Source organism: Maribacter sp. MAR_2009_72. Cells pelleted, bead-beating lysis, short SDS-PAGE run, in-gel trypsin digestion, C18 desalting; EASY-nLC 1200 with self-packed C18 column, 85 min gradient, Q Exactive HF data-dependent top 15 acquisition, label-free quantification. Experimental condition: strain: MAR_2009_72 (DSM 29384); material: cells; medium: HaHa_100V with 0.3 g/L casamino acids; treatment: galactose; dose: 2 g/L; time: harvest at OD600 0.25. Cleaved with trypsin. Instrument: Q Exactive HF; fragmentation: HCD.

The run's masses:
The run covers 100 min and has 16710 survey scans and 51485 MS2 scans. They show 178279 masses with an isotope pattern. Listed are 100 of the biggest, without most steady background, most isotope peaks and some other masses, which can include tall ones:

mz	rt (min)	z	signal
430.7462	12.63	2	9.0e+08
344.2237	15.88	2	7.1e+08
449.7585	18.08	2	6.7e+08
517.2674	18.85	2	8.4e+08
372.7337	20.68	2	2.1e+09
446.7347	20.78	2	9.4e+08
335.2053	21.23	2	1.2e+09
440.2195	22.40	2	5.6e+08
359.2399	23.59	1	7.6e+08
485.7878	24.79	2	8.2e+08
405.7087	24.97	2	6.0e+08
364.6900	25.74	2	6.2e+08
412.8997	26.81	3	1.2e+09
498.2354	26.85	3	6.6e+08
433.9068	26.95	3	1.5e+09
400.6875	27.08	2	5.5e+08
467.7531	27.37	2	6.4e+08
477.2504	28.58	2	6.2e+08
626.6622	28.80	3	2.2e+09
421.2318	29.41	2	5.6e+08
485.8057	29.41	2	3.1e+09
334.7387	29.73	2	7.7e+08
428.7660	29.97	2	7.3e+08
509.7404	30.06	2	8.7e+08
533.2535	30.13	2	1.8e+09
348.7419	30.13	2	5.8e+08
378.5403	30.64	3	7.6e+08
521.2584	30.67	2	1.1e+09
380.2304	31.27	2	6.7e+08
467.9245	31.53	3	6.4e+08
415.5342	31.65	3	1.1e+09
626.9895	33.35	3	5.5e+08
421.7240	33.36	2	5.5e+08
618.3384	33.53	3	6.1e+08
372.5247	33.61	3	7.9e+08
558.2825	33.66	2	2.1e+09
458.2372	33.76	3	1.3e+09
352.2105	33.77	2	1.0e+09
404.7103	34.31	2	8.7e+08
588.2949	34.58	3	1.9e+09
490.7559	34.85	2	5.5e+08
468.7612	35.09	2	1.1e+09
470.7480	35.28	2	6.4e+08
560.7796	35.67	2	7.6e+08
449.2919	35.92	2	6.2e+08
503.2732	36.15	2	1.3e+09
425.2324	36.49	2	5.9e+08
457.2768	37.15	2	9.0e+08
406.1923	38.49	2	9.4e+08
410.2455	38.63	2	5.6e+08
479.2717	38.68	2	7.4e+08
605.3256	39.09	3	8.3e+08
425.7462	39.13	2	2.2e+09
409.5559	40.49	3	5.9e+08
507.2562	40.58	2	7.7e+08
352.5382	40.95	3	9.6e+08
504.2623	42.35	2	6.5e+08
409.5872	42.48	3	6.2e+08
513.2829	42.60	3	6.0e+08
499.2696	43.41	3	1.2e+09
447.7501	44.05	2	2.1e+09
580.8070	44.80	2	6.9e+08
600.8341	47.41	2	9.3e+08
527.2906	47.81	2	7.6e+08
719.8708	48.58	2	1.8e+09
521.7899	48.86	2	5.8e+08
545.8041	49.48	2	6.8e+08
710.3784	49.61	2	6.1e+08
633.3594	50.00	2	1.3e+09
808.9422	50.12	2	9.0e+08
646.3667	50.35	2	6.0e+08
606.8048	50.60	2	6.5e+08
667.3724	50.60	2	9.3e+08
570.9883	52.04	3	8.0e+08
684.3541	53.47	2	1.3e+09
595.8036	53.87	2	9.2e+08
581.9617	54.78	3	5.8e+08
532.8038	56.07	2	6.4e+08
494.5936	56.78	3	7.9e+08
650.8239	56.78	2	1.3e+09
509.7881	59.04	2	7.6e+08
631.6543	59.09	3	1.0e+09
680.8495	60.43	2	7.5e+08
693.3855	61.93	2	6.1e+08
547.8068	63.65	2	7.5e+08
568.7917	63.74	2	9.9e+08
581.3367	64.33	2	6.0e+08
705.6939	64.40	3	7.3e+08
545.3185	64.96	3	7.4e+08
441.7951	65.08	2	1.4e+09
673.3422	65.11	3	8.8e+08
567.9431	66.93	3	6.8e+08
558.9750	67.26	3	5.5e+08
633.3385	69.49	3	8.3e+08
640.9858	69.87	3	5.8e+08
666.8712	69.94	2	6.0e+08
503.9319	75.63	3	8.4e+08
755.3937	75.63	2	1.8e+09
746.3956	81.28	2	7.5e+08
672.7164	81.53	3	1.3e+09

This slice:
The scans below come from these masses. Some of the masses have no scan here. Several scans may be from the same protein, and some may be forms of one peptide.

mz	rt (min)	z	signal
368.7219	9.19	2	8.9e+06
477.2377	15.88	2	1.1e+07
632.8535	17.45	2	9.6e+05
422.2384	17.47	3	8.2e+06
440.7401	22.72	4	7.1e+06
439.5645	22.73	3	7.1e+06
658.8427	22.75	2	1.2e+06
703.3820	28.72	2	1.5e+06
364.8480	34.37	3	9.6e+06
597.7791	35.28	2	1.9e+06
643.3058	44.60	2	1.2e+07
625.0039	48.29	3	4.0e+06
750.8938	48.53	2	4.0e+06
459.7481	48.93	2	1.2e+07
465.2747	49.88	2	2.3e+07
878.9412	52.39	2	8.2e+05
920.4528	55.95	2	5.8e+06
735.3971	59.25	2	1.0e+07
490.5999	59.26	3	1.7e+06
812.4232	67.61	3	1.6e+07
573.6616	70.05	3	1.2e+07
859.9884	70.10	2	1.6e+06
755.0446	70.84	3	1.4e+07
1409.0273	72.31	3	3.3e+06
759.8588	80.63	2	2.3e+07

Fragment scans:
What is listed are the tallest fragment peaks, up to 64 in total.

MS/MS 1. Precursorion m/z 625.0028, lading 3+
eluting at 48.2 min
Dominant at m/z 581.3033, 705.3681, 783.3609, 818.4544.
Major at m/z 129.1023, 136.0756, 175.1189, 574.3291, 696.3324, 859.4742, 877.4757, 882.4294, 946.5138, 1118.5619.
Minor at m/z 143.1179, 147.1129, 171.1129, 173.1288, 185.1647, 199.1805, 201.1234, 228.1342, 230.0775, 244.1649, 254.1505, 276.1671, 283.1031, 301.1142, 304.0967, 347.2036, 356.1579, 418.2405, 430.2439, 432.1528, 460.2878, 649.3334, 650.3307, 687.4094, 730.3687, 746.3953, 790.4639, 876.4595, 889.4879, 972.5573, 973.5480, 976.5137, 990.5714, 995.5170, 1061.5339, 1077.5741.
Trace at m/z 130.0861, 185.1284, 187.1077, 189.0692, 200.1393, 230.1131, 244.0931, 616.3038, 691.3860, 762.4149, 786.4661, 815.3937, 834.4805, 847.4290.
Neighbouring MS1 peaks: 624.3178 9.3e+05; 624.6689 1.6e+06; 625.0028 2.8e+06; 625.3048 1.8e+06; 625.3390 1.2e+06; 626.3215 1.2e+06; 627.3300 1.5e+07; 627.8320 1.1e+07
Interpreted peaks: 783.3609 (y7), 581.3033 (y5), 859.4742 (b9-H2O), 882.4294 (y8), 175.1189 (y1), 136.0756 (immonium Y), 696.3324 (y6), 972.5573 (b10-H2O), 418.2405 (y4), 143.1179 (a2), 990.5714 (b10), 790.4639 (b8), 171.1129 (b2), 995.5170 (y9), 430.2439 (b9-H2O++), 973.5480 (b10-NH3), 691.3860 (b7)
Proposed peptide: LGIVHGNVSIVSDYGSVR as its M+1 isotope
Reliability: near certain

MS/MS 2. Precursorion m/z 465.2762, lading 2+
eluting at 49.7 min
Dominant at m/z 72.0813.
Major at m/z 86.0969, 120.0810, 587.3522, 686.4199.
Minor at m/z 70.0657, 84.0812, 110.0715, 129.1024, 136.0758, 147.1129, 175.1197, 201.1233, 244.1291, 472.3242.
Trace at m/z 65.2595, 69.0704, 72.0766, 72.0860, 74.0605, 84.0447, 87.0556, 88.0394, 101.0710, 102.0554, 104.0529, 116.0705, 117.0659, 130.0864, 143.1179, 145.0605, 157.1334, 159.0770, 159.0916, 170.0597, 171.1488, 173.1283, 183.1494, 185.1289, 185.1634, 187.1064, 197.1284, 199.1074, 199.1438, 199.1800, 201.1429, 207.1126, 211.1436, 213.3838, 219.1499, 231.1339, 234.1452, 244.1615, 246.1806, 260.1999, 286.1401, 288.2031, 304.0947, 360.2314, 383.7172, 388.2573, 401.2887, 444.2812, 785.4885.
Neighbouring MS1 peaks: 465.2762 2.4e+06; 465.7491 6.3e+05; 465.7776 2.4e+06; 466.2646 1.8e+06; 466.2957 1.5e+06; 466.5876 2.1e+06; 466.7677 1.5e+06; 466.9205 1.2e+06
Interpreted peaks: 72.0813 (immonium V), 86.0969 (immonium L/I), 686.4199 (y6), 587.3522 (y5), 244.1291 (b3), 472.3242 (y4), 175.1197 (y1), 145.0605 (b2), 171.1488 (internal VV-CO), 88.0394 (immonium D), 401.2887 (y3), 185.1289 (internal AL), 157.1334 (internal AL-CO), 199.1438 (internal VV), 288.2031 (y2), 785.4885 (y7), 286.1401 (internal VDA), 117.0659 (a2)
Proposed peptide: SGVVDALIR
Reliability: near certain

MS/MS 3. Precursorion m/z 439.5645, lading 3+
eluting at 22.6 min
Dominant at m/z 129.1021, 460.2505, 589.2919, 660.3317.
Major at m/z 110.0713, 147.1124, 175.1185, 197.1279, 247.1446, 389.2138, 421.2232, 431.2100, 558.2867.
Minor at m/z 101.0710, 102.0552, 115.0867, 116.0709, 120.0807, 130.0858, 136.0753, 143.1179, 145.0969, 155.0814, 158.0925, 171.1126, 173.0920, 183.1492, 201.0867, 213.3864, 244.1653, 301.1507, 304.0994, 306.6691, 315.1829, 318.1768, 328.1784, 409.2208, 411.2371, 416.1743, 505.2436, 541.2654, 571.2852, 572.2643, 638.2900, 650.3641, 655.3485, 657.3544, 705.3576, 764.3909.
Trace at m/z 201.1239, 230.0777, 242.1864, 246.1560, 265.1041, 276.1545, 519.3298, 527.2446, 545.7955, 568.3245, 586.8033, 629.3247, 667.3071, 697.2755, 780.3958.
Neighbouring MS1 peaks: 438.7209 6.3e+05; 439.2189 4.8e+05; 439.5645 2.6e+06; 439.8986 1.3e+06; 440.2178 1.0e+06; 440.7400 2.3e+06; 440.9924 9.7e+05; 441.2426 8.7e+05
Interpreted peaks: 589.2919 (y5), 460.2505 (y4), 660.3317 (y6), 175.1185 (y1), 389.2138 (y3), 558.2867 (b5), 657.3544 (b6), 102.0552 (immonium E), 318.1768 (y2), 571.2852 (y5-H2O), 301.1507 (y2-NH3), 572.2643 (y5-NH3), 416.1743 (internal SDNV), 158.0925 (y1-NH3), 541.2654 (b5-NH3), 242.1864 (b2)
Proposed peptide: IKSDNVAEAAE(+14.02)R
Reliability: very likely

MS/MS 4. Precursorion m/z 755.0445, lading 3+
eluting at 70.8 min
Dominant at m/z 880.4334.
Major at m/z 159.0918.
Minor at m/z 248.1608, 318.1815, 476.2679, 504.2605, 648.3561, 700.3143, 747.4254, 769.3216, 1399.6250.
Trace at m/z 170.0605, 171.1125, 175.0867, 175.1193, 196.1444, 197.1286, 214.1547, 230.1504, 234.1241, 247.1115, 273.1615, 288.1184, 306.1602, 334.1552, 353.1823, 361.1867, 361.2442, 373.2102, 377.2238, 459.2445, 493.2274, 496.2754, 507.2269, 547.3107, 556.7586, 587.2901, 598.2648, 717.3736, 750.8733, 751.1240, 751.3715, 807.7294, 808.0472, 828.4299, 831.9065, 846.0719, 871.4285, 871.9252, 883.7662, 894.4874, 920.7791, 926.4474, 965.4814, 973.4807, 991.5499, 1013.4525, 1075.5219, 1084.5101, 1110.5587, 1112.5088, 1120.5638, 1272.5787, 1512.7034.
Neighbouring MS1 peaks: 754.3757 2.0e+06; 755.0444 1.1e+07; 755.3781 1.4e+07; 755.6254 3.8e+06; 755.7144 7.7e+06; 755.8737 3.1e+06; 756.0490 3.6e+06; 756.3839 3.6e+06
Interpreted peaks: 880.4334 (y17++), 159.0918 (immonium W), 318.1815 (b3), 476.2679 (y4), 648.3561 (y6), 248.1608 (y2), 504.2605 (b4), 747.4254 (y7), 871.9252 (y17-NH3++), 831.9065 (y16++), 361.2442 (y3), 306.1602 (internal FW-CO), 973.4807 (y18++), 991.5499 (y9), 334.1552 (internal FW), 871.4285 (y17-H2O++), 547.3107 (y5), 1272.5787 (b12), 1075.5219 (y20++), 171.1125 (b2), 496.2754 (y9++), 288.1184 (internal TAD), 717.3736 (y13++), 230.1504 (y2-H2O), 894.4874 (y8), 459.2445 (y4-NH3)
Proposed peptide: LGFWPGGDRDGNPFVTADITK
Reliability: near certain

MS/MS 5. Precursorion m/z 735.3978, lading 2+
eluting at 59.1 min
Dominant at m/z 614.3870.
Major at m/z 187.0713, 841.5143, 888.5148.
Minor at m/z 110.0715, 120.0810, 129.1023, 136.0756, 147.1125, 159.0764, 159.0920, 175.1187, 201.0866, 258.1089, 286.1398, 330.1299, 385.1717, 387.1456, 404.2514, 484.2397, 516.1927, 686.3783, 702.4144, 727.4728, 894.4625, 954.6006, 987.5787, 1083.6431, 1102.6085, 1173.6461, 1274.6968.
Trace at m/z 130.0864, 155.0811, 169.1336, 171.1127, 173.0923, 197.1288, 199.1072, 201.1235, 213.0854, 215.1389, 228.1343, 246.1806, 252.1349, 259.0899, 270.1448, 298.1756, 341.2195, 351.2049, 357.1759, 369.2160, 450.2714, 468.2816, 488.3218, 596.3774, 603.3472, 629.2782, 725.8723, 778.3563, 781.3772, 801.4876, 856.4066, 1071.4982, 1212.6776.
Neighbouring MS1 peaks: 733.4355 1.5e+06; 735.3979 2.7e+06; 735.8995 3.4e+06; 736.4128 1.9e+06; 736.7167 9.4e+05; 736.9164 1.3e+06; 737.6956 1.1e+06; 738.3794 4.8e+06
Interpreted peaks: 614.3870 (y6), 187.0713 (b2), 841.5143 (y8), 954.6006 (y9), 258.1089 (b3), 201.0866 (internal AE), 1083.6431 (y10), 727.4728 (y7), 159.0764 (a2), 404.2514 (y4), 129.1023 (y1-H2O), 330.1299 (internal AEE), 147.1125 (y1), 516.1927 (b5), 387.1456 (b4), 228.1343 (internal LN), 1212.6776 (y11), 596.3774 (y6-H2O), 173.0923 (internal AE-CO), 246.1806 (y2), 171.1127 (internal IG), 130.0864 (y1-NH3), 201.1235 (internal TV), 629.2782 (b6), 341.2195 (internal LNI), 468.2816 (internal PIGTV), 357.1759 (internal ELN), 856.4066 (b8)
Proposed peptide: DAAEELNIPIGTVK
Reliability: near certain
Further peaks fit a co-eluting peptide: VPTADVSVVDLTVR, charge 2, m/z 735.91; its peaks: 175.1187 (y1), 197.1288 (b2), 298.1756 (b3), 369.2160 (b4), 484.2397 (b5), 488.3218 (y4), 603.3472 (y5), 702.4144 (y6), 801.4876 (y7), 888.5148 (y8), 987.5787 (y9), 1102.6085 (y10), 1173.6461 (y11), 1274.6968 (y12)

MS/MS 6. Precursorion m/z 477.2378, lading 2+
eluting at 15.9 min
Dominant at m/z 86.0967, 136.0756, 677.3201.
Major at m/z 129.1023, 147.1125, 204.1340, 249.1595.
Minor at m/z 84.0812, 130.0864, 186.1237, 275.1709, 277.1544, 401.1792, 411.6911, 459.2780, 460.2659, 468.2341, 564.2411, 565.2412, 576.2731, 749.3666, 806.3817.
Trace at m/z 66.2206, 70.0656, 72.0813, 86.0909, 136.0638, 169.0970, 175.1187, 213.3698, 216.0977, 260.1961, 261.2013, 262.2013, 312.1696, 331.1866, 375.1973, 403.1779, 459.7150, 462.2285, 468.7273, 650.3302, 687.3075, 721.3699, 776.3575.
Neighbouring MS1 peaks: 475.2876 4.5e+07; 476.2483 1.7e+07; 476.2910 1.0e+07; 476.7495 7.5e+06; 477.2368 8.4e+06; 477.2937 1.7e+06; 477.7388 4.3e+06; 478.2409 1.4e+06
Interpreted peaks: 86.0967 (immonium L/I), 136.0756 (immonium Y), 677.3201 (y6), 249.1595 (a2), 576.2731 (y5), 277.1544 (b2), 411.6911 (y7-H2O++), 468.2341 (p-H2O++), 462.2285 (y4), 175.1187 (y1), 216.0977 (internal TN), 375.1973 (y3), 468.7273 (p-NH3++)
Proposed peptide: LYTNSAER
Reliability: near certain

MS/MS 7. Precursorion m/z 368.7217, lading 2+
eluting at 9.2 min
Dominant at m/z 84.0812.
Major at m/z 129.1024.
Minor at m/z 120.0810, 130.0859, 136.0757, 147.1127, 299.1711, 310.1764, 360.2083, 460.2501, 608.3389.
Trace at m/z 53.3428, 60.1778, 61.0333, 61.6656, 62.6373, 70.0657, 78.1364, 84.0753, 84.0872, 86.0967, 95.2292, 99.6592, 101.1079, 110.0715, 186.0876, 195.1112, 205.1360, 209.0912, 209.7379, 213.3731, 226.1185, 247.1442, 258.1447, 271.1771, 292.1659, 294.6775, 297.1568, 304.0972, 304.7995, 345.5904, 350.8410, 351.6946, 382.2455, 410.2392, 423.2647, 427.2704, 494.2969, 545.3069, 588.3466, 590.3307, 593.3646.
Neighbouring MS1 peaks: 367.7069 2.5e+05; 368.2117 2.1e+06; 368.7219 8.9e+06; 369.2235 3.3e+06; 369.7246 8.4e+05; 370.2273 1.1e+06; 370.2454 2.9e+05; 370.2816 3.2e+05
Interpreted peaks: none
Proposed peptide: unidentified

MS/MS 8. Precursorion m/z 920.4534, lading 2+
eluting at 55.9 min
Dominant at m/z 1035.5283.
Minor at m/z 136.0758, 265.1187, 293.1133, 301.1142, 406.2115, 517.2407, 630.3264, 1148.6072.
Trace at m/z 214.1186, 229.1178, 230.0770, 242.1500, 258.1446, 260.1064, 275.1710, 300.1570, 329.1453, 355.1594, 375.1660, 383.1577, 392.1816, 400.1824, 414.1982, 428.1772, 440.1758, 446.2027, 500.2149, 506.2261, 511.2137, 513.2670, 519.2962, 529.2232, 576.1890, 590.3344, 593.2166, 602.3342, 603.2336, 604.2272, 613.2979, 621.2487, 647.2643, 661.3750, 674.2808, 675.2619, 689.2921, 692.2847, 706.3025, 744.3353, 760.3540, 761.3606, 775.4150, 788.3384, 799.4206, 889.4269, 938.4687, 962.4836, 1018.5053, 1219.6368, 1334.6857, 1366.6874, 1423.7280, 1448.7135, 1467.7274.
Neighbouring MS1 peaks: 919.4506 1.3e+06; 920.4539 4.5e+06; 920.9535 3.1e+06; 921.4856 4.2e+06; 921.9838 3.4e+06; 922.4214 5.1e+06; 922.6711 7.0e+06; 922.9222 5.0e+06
Interpreted peaks: 1035.5283 (y9), 293.1133 (b2), 1148.6072 (y10), 630.3264 (internal PYNAAI), 301.1142 (internal NDA), 517.2407 (internal PYNAA), 265.1187 (a2), 136.0758 (immonium Y), 406.2115 (y3), 1219.6368 (y11), 519.2962 (y4), 590.3344 (y5), 329.1453 (internal VND), 446.2027 (internal PYNA), 400.1824 (internal VNDA), 230.0770 (internal ND), 392.1816 (b3), 375.1660 (internal PYN), 414.1982 (internal NDAI), 1448.7135 (y13), 775.4150 (y7), 604.2272 (b5-NH3), 675.2619 (b6-NH3), 692.2847 (b6), 661.3750 (y6), 1018.5053 (y9-NH3), 1334.6857 (y12), 621.2487 (b5), 938.4687 (y8), 603.2336 (b5-H2O), 300.1570 (internal DAI), 258.1446 (y2-NH3), 214.1186 (internal VN), 506.2261 (b4), 229.1178 (internal EV), 788.3384 (b7-NH3), 260.1064 (internal MQ), 674.2808 (b6-H2O), 275.1710 (y2)
Proposed peptide: YEVNDAIPYNAAIMQK
Reliability: near certain

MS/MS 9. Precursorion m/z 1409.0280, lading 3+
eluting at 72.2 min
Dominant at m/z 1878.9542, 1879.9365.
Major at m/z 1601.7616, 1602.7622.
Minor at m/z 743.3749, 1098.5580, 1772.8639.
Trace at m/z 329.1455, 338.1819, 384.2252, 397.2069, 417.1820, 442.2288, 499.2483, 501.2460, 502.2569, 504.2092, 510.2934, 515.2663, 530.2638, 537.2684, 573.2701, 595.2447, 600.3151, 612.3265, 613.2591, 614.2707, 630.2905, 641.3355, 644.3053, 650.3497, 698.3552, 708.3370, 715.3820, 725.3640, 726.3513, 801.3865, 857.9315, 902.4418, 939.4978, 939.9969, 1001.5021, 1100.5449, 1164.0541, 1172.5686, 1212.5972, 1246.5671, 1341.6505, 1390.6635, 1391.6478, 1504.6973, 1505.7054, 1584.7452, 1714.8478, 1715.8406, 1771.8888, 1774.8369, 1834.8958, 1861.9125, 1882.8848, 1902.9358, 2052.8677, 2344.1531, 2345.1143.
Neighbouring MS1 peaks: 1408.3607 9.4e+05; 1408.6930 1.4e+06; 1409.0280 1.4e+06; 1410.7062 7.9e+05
Interpreted peaks: none
Proposed peptide: no confident match

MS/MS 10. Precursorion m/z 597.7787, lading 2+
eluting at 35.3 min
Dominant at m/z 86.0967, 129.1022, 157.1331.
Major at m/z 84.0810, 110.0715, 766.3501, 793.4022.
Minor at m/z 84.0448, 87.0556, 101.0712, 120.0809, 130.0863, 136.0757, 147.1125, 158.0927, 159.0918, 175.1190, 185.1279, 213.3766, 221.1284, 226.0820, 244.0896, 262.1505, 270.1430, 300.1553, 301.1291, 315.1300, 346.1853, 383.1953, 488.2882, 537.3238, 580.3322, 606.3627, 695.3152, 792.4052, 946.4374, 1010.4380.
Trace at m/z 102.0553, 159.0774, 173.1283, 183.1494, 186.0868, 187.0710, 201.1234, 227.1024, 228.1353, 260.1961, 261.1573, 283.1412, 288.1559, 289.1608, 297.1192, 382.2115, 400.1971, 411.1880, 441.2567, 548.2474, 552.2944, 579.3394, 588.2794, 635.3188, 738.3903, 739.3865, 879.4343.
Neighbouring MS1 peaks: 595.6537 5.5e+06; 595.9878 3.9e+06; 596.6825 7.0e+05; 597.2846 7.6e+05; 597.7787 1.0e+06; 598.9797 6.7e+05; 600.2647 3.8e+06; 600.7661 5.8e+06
Interpreted peaks: 86.0967 (immonium L/I), 129.1022 (y1-H2O), 157.1331 (a2), 766.3501 (y7), 84.0810 (immonium K-NH3), 185.1279 (b2), 147.1125 (y1), 1010.4380 (y9), 130.0863 (y1-NH3), 84.0448 (immonium E-H2O), 488.2882 (y5), 300.1553 (b3), 87.0556 (immonium N), 411.1880 (b4-H2O), 261.1573 (y2), 635.3188 (y6), 228.1353 (internal GGL), 102.0553 (immonium E)
Proposed peptide: ALDEMM(+15.99)GGLNK
Reliability: very likely
Source protein: Outer membrane transport energization protein TonB (SAMN05192545_0234, A0ABY0U0K6, Maribacter dokdonensis)

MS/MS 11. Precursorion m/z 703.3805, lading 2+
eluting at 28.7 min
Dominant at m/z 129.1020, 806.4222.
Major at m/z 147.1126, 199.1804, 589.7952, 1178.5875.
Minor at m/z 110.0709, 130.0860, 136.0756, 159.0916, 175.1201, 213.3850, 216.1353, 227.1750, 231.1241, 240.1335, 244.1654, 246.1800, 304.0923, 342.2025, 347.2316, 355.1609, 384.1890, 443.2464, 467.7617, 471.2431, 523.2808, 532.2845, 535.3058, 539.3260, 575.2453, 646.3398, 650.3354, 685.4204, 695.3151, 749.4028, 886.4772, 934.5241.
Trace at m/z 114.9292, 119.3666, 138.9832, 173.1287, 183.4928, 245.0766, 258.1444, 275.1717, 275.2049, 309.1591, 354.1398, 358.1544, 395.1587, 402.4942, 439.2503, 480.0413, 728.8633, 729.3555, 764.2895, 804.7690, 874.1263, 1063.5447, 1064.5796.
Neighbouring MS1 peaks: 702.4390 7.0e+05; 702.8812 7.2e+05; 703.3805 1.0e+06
Interpreted peaks: 129.1020 (y1-H2O), 806.4222 (y8), 199.1804 (a2), 147.1126 (y1), 1178.5875 (y11), 589.7952 (y11++), 934.5241 (y9), 227.1750 (b2), 342.2025 (b3), 646.3398 (y12++), 240.1335 (internal EK-H2O), 650.3354 (y6), 130.0860 (y1-NH3), 535.3058 (y5), 467.7617 (y9++), 523.2808 (y10-H2O++), 246.1800 (y2), 443.2464 (a4), 471.2431 (b4), 749.4028 (y7), 532.2845 (y10++), 347.2316 (y3), 258.1444 (internal EK), 245.0766 (internal DE)
Proposed peptide: ILDEKGVDSTTVK as its M+1 isotope
Reliability: near certain

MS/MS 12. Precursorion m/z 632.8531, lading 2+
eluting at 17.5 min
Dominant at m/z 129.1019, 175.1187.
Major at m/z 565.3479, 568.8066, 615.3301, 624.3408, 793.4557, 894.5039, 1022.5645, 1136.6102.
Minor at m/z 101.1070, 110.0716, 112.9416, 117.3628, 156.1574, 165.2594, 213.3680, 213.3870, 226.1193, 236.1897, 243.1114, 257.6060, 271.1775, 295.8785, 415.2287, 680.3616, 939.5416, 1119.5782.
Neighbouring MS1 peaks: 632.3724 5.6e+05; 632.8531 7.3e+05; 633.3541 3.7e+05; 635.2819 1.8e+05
Interpreted peaks: 175.1187 (y1), 894.5039 (y7), 1136.6102 (y9), 1022.5645 (y8), 793.4557 (y6), 624.3408 (p-NH3++), 568.8066 (y9++), 565.3479 (y4), 101.1070 (a1), 226.1193 (b2-NH3), 1119.5782 (y9-NH3)
Proposed peptide: KNQTLDYVKR
Reliability: near certain

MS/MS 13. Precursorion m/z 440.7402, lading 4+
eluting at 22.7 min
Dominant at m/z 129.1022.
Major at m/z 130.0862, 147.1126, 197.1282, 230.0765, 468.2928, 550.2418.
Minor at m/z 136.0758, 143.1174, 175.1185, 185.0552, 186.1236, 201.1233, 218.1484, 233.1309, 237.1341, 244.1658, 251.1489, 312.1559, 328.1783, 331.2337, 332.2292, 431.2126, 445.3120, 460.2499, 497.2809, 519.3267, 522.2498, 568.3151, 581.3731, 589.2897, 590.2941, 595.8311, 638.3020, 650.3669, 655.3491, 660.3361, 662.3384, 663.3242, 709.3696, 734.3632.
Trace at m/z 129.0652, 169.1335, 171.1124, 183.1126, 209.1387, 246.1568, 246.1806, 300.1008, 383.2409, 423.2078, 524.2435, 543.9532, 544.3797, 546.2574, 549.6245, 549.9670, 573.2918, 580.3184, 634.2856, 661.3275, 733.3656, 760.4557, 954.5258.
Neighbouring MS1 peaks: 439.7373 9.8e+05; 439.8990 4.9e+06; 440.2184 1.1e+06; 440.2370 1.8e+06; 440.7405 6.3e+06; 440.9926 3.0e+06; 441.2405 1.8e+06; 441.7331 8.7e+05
Interpreted peaks: 129.1022 (y1-H2O), 147.1126 (y1), 130.0862 (y1-NH3), 734.3632 (b14-H2O++), 431.2126 (internal HVGH), 595.8311 (y11++), 445.3120 (y4), 201.1233 (a2), 332.2292 (y3), 954.5258 (y9), 549.6245 (y15+++), 544.3797 (y5), 760.4557 (y7)
Proposed peptide: LDNQVHVGHDTVIGKK
Reliability: near certain
Source protein: UDP-3-O-[3-hydroxymyristoyl] glucosamine N-acyltransferase (SAMN05192545_1546, A0ABY0UE10, Maribacter dokdonensis)

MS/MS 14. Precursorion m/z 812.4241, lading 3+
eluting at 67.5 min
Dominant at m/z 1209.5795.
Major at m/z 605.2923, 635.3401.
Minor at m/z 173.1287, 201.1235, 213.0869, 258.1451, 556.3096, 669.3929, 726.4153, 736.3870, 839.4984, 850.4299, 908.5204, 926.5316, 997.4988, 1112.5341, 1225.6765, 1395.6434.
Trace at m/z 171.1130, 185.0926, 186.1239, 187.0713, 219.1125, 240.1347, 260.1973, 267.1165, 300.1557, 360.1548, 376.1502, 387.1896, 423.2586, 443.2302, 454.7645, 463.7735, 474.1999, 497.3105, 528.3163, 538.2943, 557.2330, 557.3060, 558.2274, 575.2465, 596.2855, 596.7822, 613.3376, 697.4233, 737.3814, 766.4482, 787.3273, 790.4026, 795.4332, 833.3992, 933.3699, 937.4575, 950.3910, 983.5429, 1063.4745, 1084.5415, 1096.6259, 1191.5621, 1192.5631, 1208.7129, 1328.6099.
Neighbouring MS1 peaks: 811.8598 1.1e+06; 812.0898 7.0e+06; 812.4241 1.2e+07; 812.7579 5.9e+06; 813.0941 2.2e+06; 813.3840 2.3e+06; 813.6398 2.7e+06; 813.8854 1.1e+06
Interpreted peaks: 1209.5795 (y10), 635.3401 (y5), 605.2923 (y10++), 997.4988 (y8), 926.5316 (b10), 213.0869 (internal PD), 1395.6434 (y12), 908.5204 (b10-H2O), 1112.5341 (y9), 839.4984 (b9), 669.3929 (b7), 726.4153 (b8), 850.4299 (y7), 736.3870 (y6), 556.3096 (b6), 1225.6765 (b13), 201.1235 (internal LS), 258.1451 (internal GLS), 173.1287 (internal LS-CO), 187.0713 (internal GE), 423.2586 (y3), 1192.5631 (y10-NH3), 454.7645 (b10-H2O++), 171.1130 (internal IG), 1191.5621 (y10-H2O), 240.1347 (internal GLS-H2O), 185.0926 (internal PD-CO), 596.7822 (y10-NH3++), 376.1502 (internal PDY), 260.1973 (y2), 360.1548 (internal PDF), 474.1999 (internal PDFN), 300.1557 (internal LGE), 575.2465 (internal PDFNT), 387.1896 (internal SLGE), 596.2855 (y10-H2O++), 186.1239 (internal GK), 463.7735 (b10++), 833.3992 (y7-NH3), 528.3163 (a6), 613.3376 (b13++)
Proposed peptide: AAGKDIIGLSLGEPDFNTPDYIK as its M+1 isotope
Reliability: near certain

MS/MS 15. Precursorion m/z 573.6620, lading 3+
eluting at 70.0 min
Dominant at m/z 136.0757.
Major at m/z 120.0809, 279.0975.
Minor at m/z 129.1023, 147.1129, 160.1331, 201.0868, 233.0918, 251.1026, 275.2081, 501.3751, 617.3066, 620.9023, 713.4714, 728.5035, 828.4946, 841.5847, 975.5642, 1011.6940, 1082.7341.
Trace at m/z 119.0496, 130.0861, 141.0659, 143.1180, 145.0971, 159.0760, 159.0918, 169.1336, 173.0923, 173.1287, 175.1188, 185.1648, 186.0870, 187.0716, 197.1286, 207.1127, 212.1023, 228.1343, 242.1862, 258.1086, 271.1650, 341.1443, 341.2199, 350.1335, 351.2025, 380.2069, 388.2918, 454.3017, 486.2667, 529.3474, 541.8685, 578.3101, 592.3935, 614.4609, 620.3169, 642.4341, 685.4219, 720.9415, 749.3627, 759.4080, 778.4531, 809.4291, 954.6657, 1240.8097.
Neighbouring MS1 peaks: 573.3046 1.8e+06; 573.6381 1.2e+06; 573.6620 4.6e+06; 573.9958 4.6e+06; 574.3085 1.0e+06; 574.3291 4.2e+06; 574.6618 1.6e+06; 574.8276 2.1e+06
Interpreted peaks: 136.0757 (immonium Y), 279.0975 (b2), 129.1023 (y1-H2O), 841.5847 (y7), 251.1026 (a2), 1011.6940 (y9), 147.1129 (y1), 728.5035 (y6), 1082.7341 (y10), 620.9023 (y12++), 501.3751 (y4), 201.0868 (internal AE), 275.2081 (y2), 388.2918 (y3), 130.0861 (y1-NH3), 187.0716 (internal DA), 720.9415 (y14++), 341.2199 (internal ILN), 350.1335 (b3), 1240.8097 (y12), 228.1343 (internal LN), 159.0760 (internal GT), 141.0659 (internal GT-H2O), 541.8685 (y10++), 258.1086 (internal AEG), 242.1862 (internal LK), 954.6657 (y8), 778.4531 (y15++), 592.3935 (y11++), 454.3017 (internal ILNI), 614.4609 (y5), 685.4219 (y13++)
Proposed peptide: YDAEGTAGILNIILKK
Reliability: near certain
Further peaks fit a co-eluting peptide: ATFDALLQLR, charge 2, m/z 574.33; its peaks: 173.0923 (b2), 175.1188 (y1), 529.3474 (y4), 642.4341 (y5), 713.4714 (y6), 828.4946 (y7), 975.5642 (y8)

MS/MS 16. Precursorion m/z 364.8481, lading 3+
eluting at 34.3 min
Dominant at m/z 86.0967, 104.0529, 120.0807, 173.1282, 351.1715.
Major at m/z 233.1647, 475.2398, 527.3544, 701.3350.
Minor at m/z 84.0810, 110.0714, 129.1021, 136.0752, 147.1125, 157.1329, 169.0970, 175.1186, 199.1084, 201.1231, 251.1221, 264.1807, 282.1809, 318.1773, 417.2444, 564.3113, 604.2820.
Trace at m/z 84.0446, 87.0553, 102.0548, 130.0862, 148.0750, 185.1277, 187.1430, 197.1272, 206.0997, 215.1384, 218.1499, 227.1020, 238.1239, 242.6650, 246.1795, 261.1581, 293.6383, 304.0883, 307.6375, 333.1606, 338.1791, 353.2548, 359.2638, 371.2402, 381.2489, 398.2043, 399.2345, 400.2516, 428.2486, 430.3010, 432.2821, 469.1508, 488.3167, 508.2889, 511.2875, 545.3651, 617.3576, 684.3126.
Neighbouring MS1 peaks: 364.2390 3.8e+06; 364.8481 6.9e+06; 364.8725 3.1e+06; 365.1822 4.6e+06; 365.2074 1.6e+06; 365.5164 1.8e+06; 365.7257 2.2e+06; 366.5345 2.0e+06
Interpreted peaks: 86.0967 (immonium L/I), 120.0807 (immonium F), 104.0529 (immonium M), 351.1715 (y5++), 701.3350 (y5), 233.1647 (internal FI-CO), 475.2398 (y3), 175.1186 (y1), 251.1221 (a2), 604.2820 (y4), 136.0752 (immonium Y), 110.0714 (immonium H), 199.1084 (internal PE-CO), 238.1239 (y3++), 338.1791 (y2), 227.1020 (internal PE), 293.6383 (y4-H2O++), 261.1581 (internal FI), 102.0548 (immonium E), 84.0446 (immonium E-H2O), 684.3126 (y5-NH3)
Proposed peptide: MFIPEHYR
Reliability: near certain

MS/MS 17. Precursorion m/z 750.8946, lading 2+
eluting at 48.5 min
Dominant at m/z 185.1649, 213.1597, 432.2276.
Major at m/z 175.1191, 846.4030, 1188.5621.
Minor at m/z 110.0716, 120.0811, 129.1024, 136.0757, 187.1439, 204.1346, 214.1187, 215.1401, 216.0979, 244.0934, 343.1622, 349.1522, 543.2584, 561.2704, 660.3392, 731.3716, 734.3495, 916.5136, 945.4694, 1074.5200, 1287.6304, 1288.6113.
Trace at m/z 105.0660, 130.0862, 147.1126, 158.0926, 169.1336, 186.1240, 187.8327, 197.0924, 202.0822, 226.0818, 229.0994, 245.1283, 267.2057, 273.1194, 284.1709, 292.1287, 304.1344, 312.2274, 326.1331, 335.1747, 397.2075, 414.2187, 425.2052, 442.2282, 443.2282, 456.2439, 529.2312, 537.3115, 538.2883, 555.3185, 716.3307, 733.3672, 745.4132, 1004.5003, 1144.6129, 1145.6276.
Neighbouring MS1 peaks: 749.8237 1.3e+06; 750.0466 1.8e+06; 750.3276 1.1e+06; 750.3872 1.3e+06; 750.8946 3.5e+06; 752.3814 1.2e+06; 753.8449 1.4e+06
Interpreted peaks: 432.2276 (y4), 185.1649 (a2), 213.1597 (b2), 846.4030 (y8), 1188.5621 (y11), 945.4694 (y9), 343.1622 (internal VNE), 561.2704 (y5), 543.2584 (y5-H2O), 1287.6304 (y12), 204.1346 (y2), 214.1187 (internal VN), 129.1024 (y1-H2O), 731.3716 (y7), 244.0934 (internal NE), 216.0979 (internal NE-CO), 1074.5200 (y10), 660.3392 (y6), 147.1126 (y1), 555.3185 (b5), 414.2187 (y4-H2O), 186.1240 (y2-H2O), 397.2075 (internal AVEP), 538.2883 (b5-NH3), 312.2274 (b3), 335.1747 (y3), 442.2282 (internal VVNE), 130.0862 (y1-NH3), 229.0994 (internal PM), 226.0818 (internal NE-H2O)
Proposed peptide: LVVNEVDAVEPMGK as its M+1 isotope
Reliability: near certain

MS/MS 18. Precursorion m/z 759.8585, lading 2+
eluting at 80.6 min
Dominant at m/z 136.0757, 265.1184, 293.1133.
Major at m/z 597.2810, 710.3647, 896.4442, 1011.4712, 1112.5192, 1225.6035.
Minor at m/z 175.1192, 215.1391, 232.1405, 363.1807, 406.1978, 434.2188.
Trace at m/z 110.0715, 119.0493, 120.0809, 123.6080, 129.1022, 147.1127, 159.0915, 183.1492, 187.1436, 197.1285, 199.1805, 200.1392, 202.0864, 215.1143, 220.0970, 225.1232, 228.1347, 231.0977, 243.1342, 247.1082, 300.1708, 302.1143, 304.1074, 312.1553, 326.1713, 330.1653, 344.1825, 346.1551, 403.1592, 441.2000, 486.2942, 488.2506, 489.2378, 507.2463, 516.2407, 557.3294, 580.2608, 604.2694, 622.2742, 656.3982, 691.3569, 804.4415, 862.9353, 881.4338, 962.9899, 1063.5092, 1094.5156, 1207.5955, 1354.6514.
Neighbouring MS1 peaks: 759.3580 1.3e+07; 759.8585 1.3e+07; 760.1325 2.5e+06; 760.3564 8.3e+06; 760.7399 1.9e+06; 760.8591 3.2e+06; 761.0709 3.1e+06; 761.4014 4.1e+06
Interpreted peaks: 293.1133 (b2), 136.0757 (immonium Y), 265.1184 (a2), 896.4442 (y7), 1112.5192 (y9), 597.2810 (y5), 1011.4712 (y8), 710.3647 (y6), 1225.6035 (y10), 434.2188 (y4), 232.1405 (y2), 363.1807 (y3), 175.1192 (y1), 406.1978 (b3), 215.1391 (internal LT), 159.0915 (immonium W), 312.1553 (internal LTD-H2O), 330.1653 (internal LTD), 1354.6514 (y11), 326.1713 (internal ELT-H2O), 187.1436 (internal LT-CO), 302.1143 (internal DW), 403.1592 (internal TDW), 243.1342 (internal EL), 215.1143 (y2-NH3), 1207.5955 (y10-H2O), 197.1285 (internal LT-H2O), 489.2378 (b4-H2O), 346.1551 (y3-NH3), 507.2463 (b4), 344.1825 (internal ELT), 622.2742 (b5), 1094.5156 (y9-H2O), 580.2608 (y5-NH3), 225.1232 (internal EL-H2O), 300.1708 (internal WL)
Proposed peptide: YELTDWLYAMGR as its M+1 isotope
Reliability: near certain

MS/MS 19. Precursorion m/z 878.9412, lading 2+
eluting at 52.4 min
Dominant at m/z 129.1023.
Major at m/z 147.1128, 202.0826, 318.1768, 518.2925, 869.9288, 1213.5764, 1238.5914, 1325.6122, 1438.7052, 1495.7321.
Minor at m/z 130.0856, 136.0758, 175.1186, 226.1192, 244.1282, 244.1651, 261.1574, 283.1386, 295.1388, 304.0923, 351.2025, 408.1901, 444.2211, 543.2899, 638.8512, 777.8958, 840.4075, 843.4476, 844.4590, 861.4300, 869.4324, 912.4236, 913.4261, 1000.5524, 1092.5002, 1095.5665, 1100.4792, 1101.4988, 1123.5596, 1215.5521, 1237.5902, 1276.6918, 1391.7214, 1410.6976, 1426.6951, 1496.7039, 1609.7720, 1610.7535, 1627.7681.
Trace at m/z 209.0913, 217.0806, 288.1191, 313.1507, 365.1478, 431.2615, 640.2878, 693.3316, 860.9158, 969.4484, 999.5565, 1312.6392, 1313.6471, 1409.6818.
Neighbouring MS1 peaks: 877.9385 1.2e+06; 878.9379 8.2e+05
Interpreted peaks: 129.1023 (y1-H2O), 869.9288 (p-NH3++), 202.0826 (b2), 147.1128 (y1), 1213.5764 (y11), 1100.4792 (y10), 1609.7720 (b15), 840.4075 (y8), 130.0856 (y1-NH3), 869.4324 (p-H2O++), 777.8958 (y14++), 351.2025 (y3), 543.2899 (b5), 1426.6951 (y13), 444.2211 (b4), 313.1507 (b3-NH3), 640.2878 (y6), 1313.6471 (y12 M+1), 1312.6392 (y12), 969.4484 (y9), 1409.6818 (y13-NH3)
Proposed peptide: SNKNVIMESISSDFGK as its M+1 isotope
Reliability: near certain

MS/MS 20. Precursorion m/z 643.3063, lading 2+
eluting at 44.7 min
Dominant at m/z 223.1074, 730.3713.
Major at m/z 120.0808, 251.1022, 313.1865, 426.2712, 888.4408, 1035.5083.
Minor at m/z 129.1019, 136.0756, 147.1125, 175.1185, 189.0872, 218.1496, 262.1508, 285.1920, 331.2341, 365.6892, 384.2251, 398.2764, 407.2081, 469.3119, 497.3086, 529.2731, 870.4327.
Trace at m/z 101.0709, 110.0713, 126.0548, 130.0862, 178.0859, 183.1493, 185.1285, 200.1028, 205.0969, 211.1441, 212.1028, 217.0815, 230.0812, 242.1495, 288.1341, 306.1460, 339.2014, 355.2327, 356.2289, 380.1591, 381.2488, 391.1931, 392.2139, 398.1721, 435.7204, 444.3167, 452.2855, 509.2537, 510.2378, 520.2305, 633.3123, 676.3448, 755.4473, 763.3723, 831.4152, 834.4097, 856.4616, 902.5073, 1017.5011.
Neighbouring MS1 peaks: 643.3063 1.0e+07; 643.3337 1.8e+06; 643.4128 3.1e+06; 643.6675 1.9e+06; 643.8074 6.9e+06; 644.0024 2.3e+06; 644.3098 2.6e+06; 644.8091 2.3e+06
Interpreted peaks: 223.1074 (a2), 730.3713 (y6), 888.4408 (y8), 120.0808 (immonium F), 1035.5083 (y9), 251.1022 (b2), 136.0756 (immonium Y), 407.2081 (y7-H2O++), 365.6892 (y6++), 262.1508 (y2), 189.0872 (internal ES-CO), 870.4327 (y8-H2O), 175.1185 (y1), 520.2305 (y4), 831.4152 (y7), 1017.5011 (y9-H2O), 205.0969 (internal FG), 306.1460 (internal FGT), 633.3123 (y5), 435.7204 (y8-H2O++), 391.1931 (y3), 183.1493 (internal PI-CO), 288.1341 (internal FGT-H2O), 211.1441 (internal PI), 217.0815 (internal ES), 509.2537 (y9-H2O++), 398.1721 (b3), 380.1591 (b3-H2O)
Proposed peptide: SYFGTPIEESR
Reliability: near certain
Source protein: UDP-3-O-[3-hydroxymyristoyl] glucosamine N-acyltransferase (SAMN05192545_1546, A0ABY0UE10, Maribacter dokdonensis)

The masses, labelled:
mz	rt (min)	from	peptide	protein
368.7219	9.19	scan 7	unknown	-
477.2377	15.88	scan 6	LYTNSAER	-
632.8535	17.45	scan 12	KNQTLDYVKR	-
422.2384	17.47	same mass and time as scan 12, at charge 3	KNQTLDYVKR	-
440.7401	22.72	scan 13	LDNQVHVGHDTVIGKK	UDP-3-O-[3-hydroxymyristoyl] glucosamine N-acyltransferase (A0ABY0UE10)
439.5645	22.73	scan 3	IKSDNVAEAAE(+14.02)R	-
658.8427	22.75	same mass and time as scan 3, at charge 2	IKSDNVAEAAE(+14.02)R	-
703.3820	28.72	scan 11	ILDEKGVDSTTVK as its M+1 isotope	-
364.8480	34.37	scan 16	MFIPEHYR	-
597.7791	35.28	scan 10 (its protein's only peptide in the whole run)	ALDEMM(+15.99)GGLNK	Outer membrane transport energization protein TonB (A0ABY0U0K6) (rests on one peptide)
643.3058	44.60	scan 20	SYFGTPIEESR	UDP-3-O-[3-hydroxymyristoyl] glucosamine N-acyltransferase (A0ABY0UE10)
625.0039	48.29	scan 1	LGIVHGNVSIVSDYGSVR as its M+1 isotope	-
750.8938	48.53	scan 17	LVVNEVDAVEPMGK as its M+1 isotope	-
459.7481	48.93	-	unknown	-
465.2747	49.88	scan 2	SGVVDALIR	-
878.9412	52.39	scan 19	SNKNVIMESISSDFGK as its M+1 isotope	-
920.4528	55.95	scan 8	YEVNDAIPYNAAIMQK	-
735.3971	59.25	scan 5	DAAEELNIPIGTVK	-
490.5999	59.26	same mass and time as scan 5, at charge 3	DAAEELNIPIGTVK	-
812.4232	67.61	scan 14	AAGKDIIGLSLGEPDFNTPDYIK as its M+1 isotope	-
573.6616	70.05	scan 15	YDAEGTAGILNIILKK	-
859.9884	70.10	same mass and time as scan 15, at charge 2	YDAEGTAGILNIILKK	-
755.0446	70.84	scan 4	LGFWPGGDRDGNPFVTADITK	-
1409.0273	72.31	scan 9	unknown	-
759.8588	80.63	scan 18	YELTDWLYAMGR as its M+1 isotope	-

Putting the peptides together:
- Scans 13 and 20: 2 peptides of UDP-3-O-[3-hydroxymyristoyl] glucosamine N-acyltransferase (SAMN05192545_1546, A0ABY0UE10, Maribacter dokdonensis). These scans cover residues 210-225 and 279-289 of its 311 residues.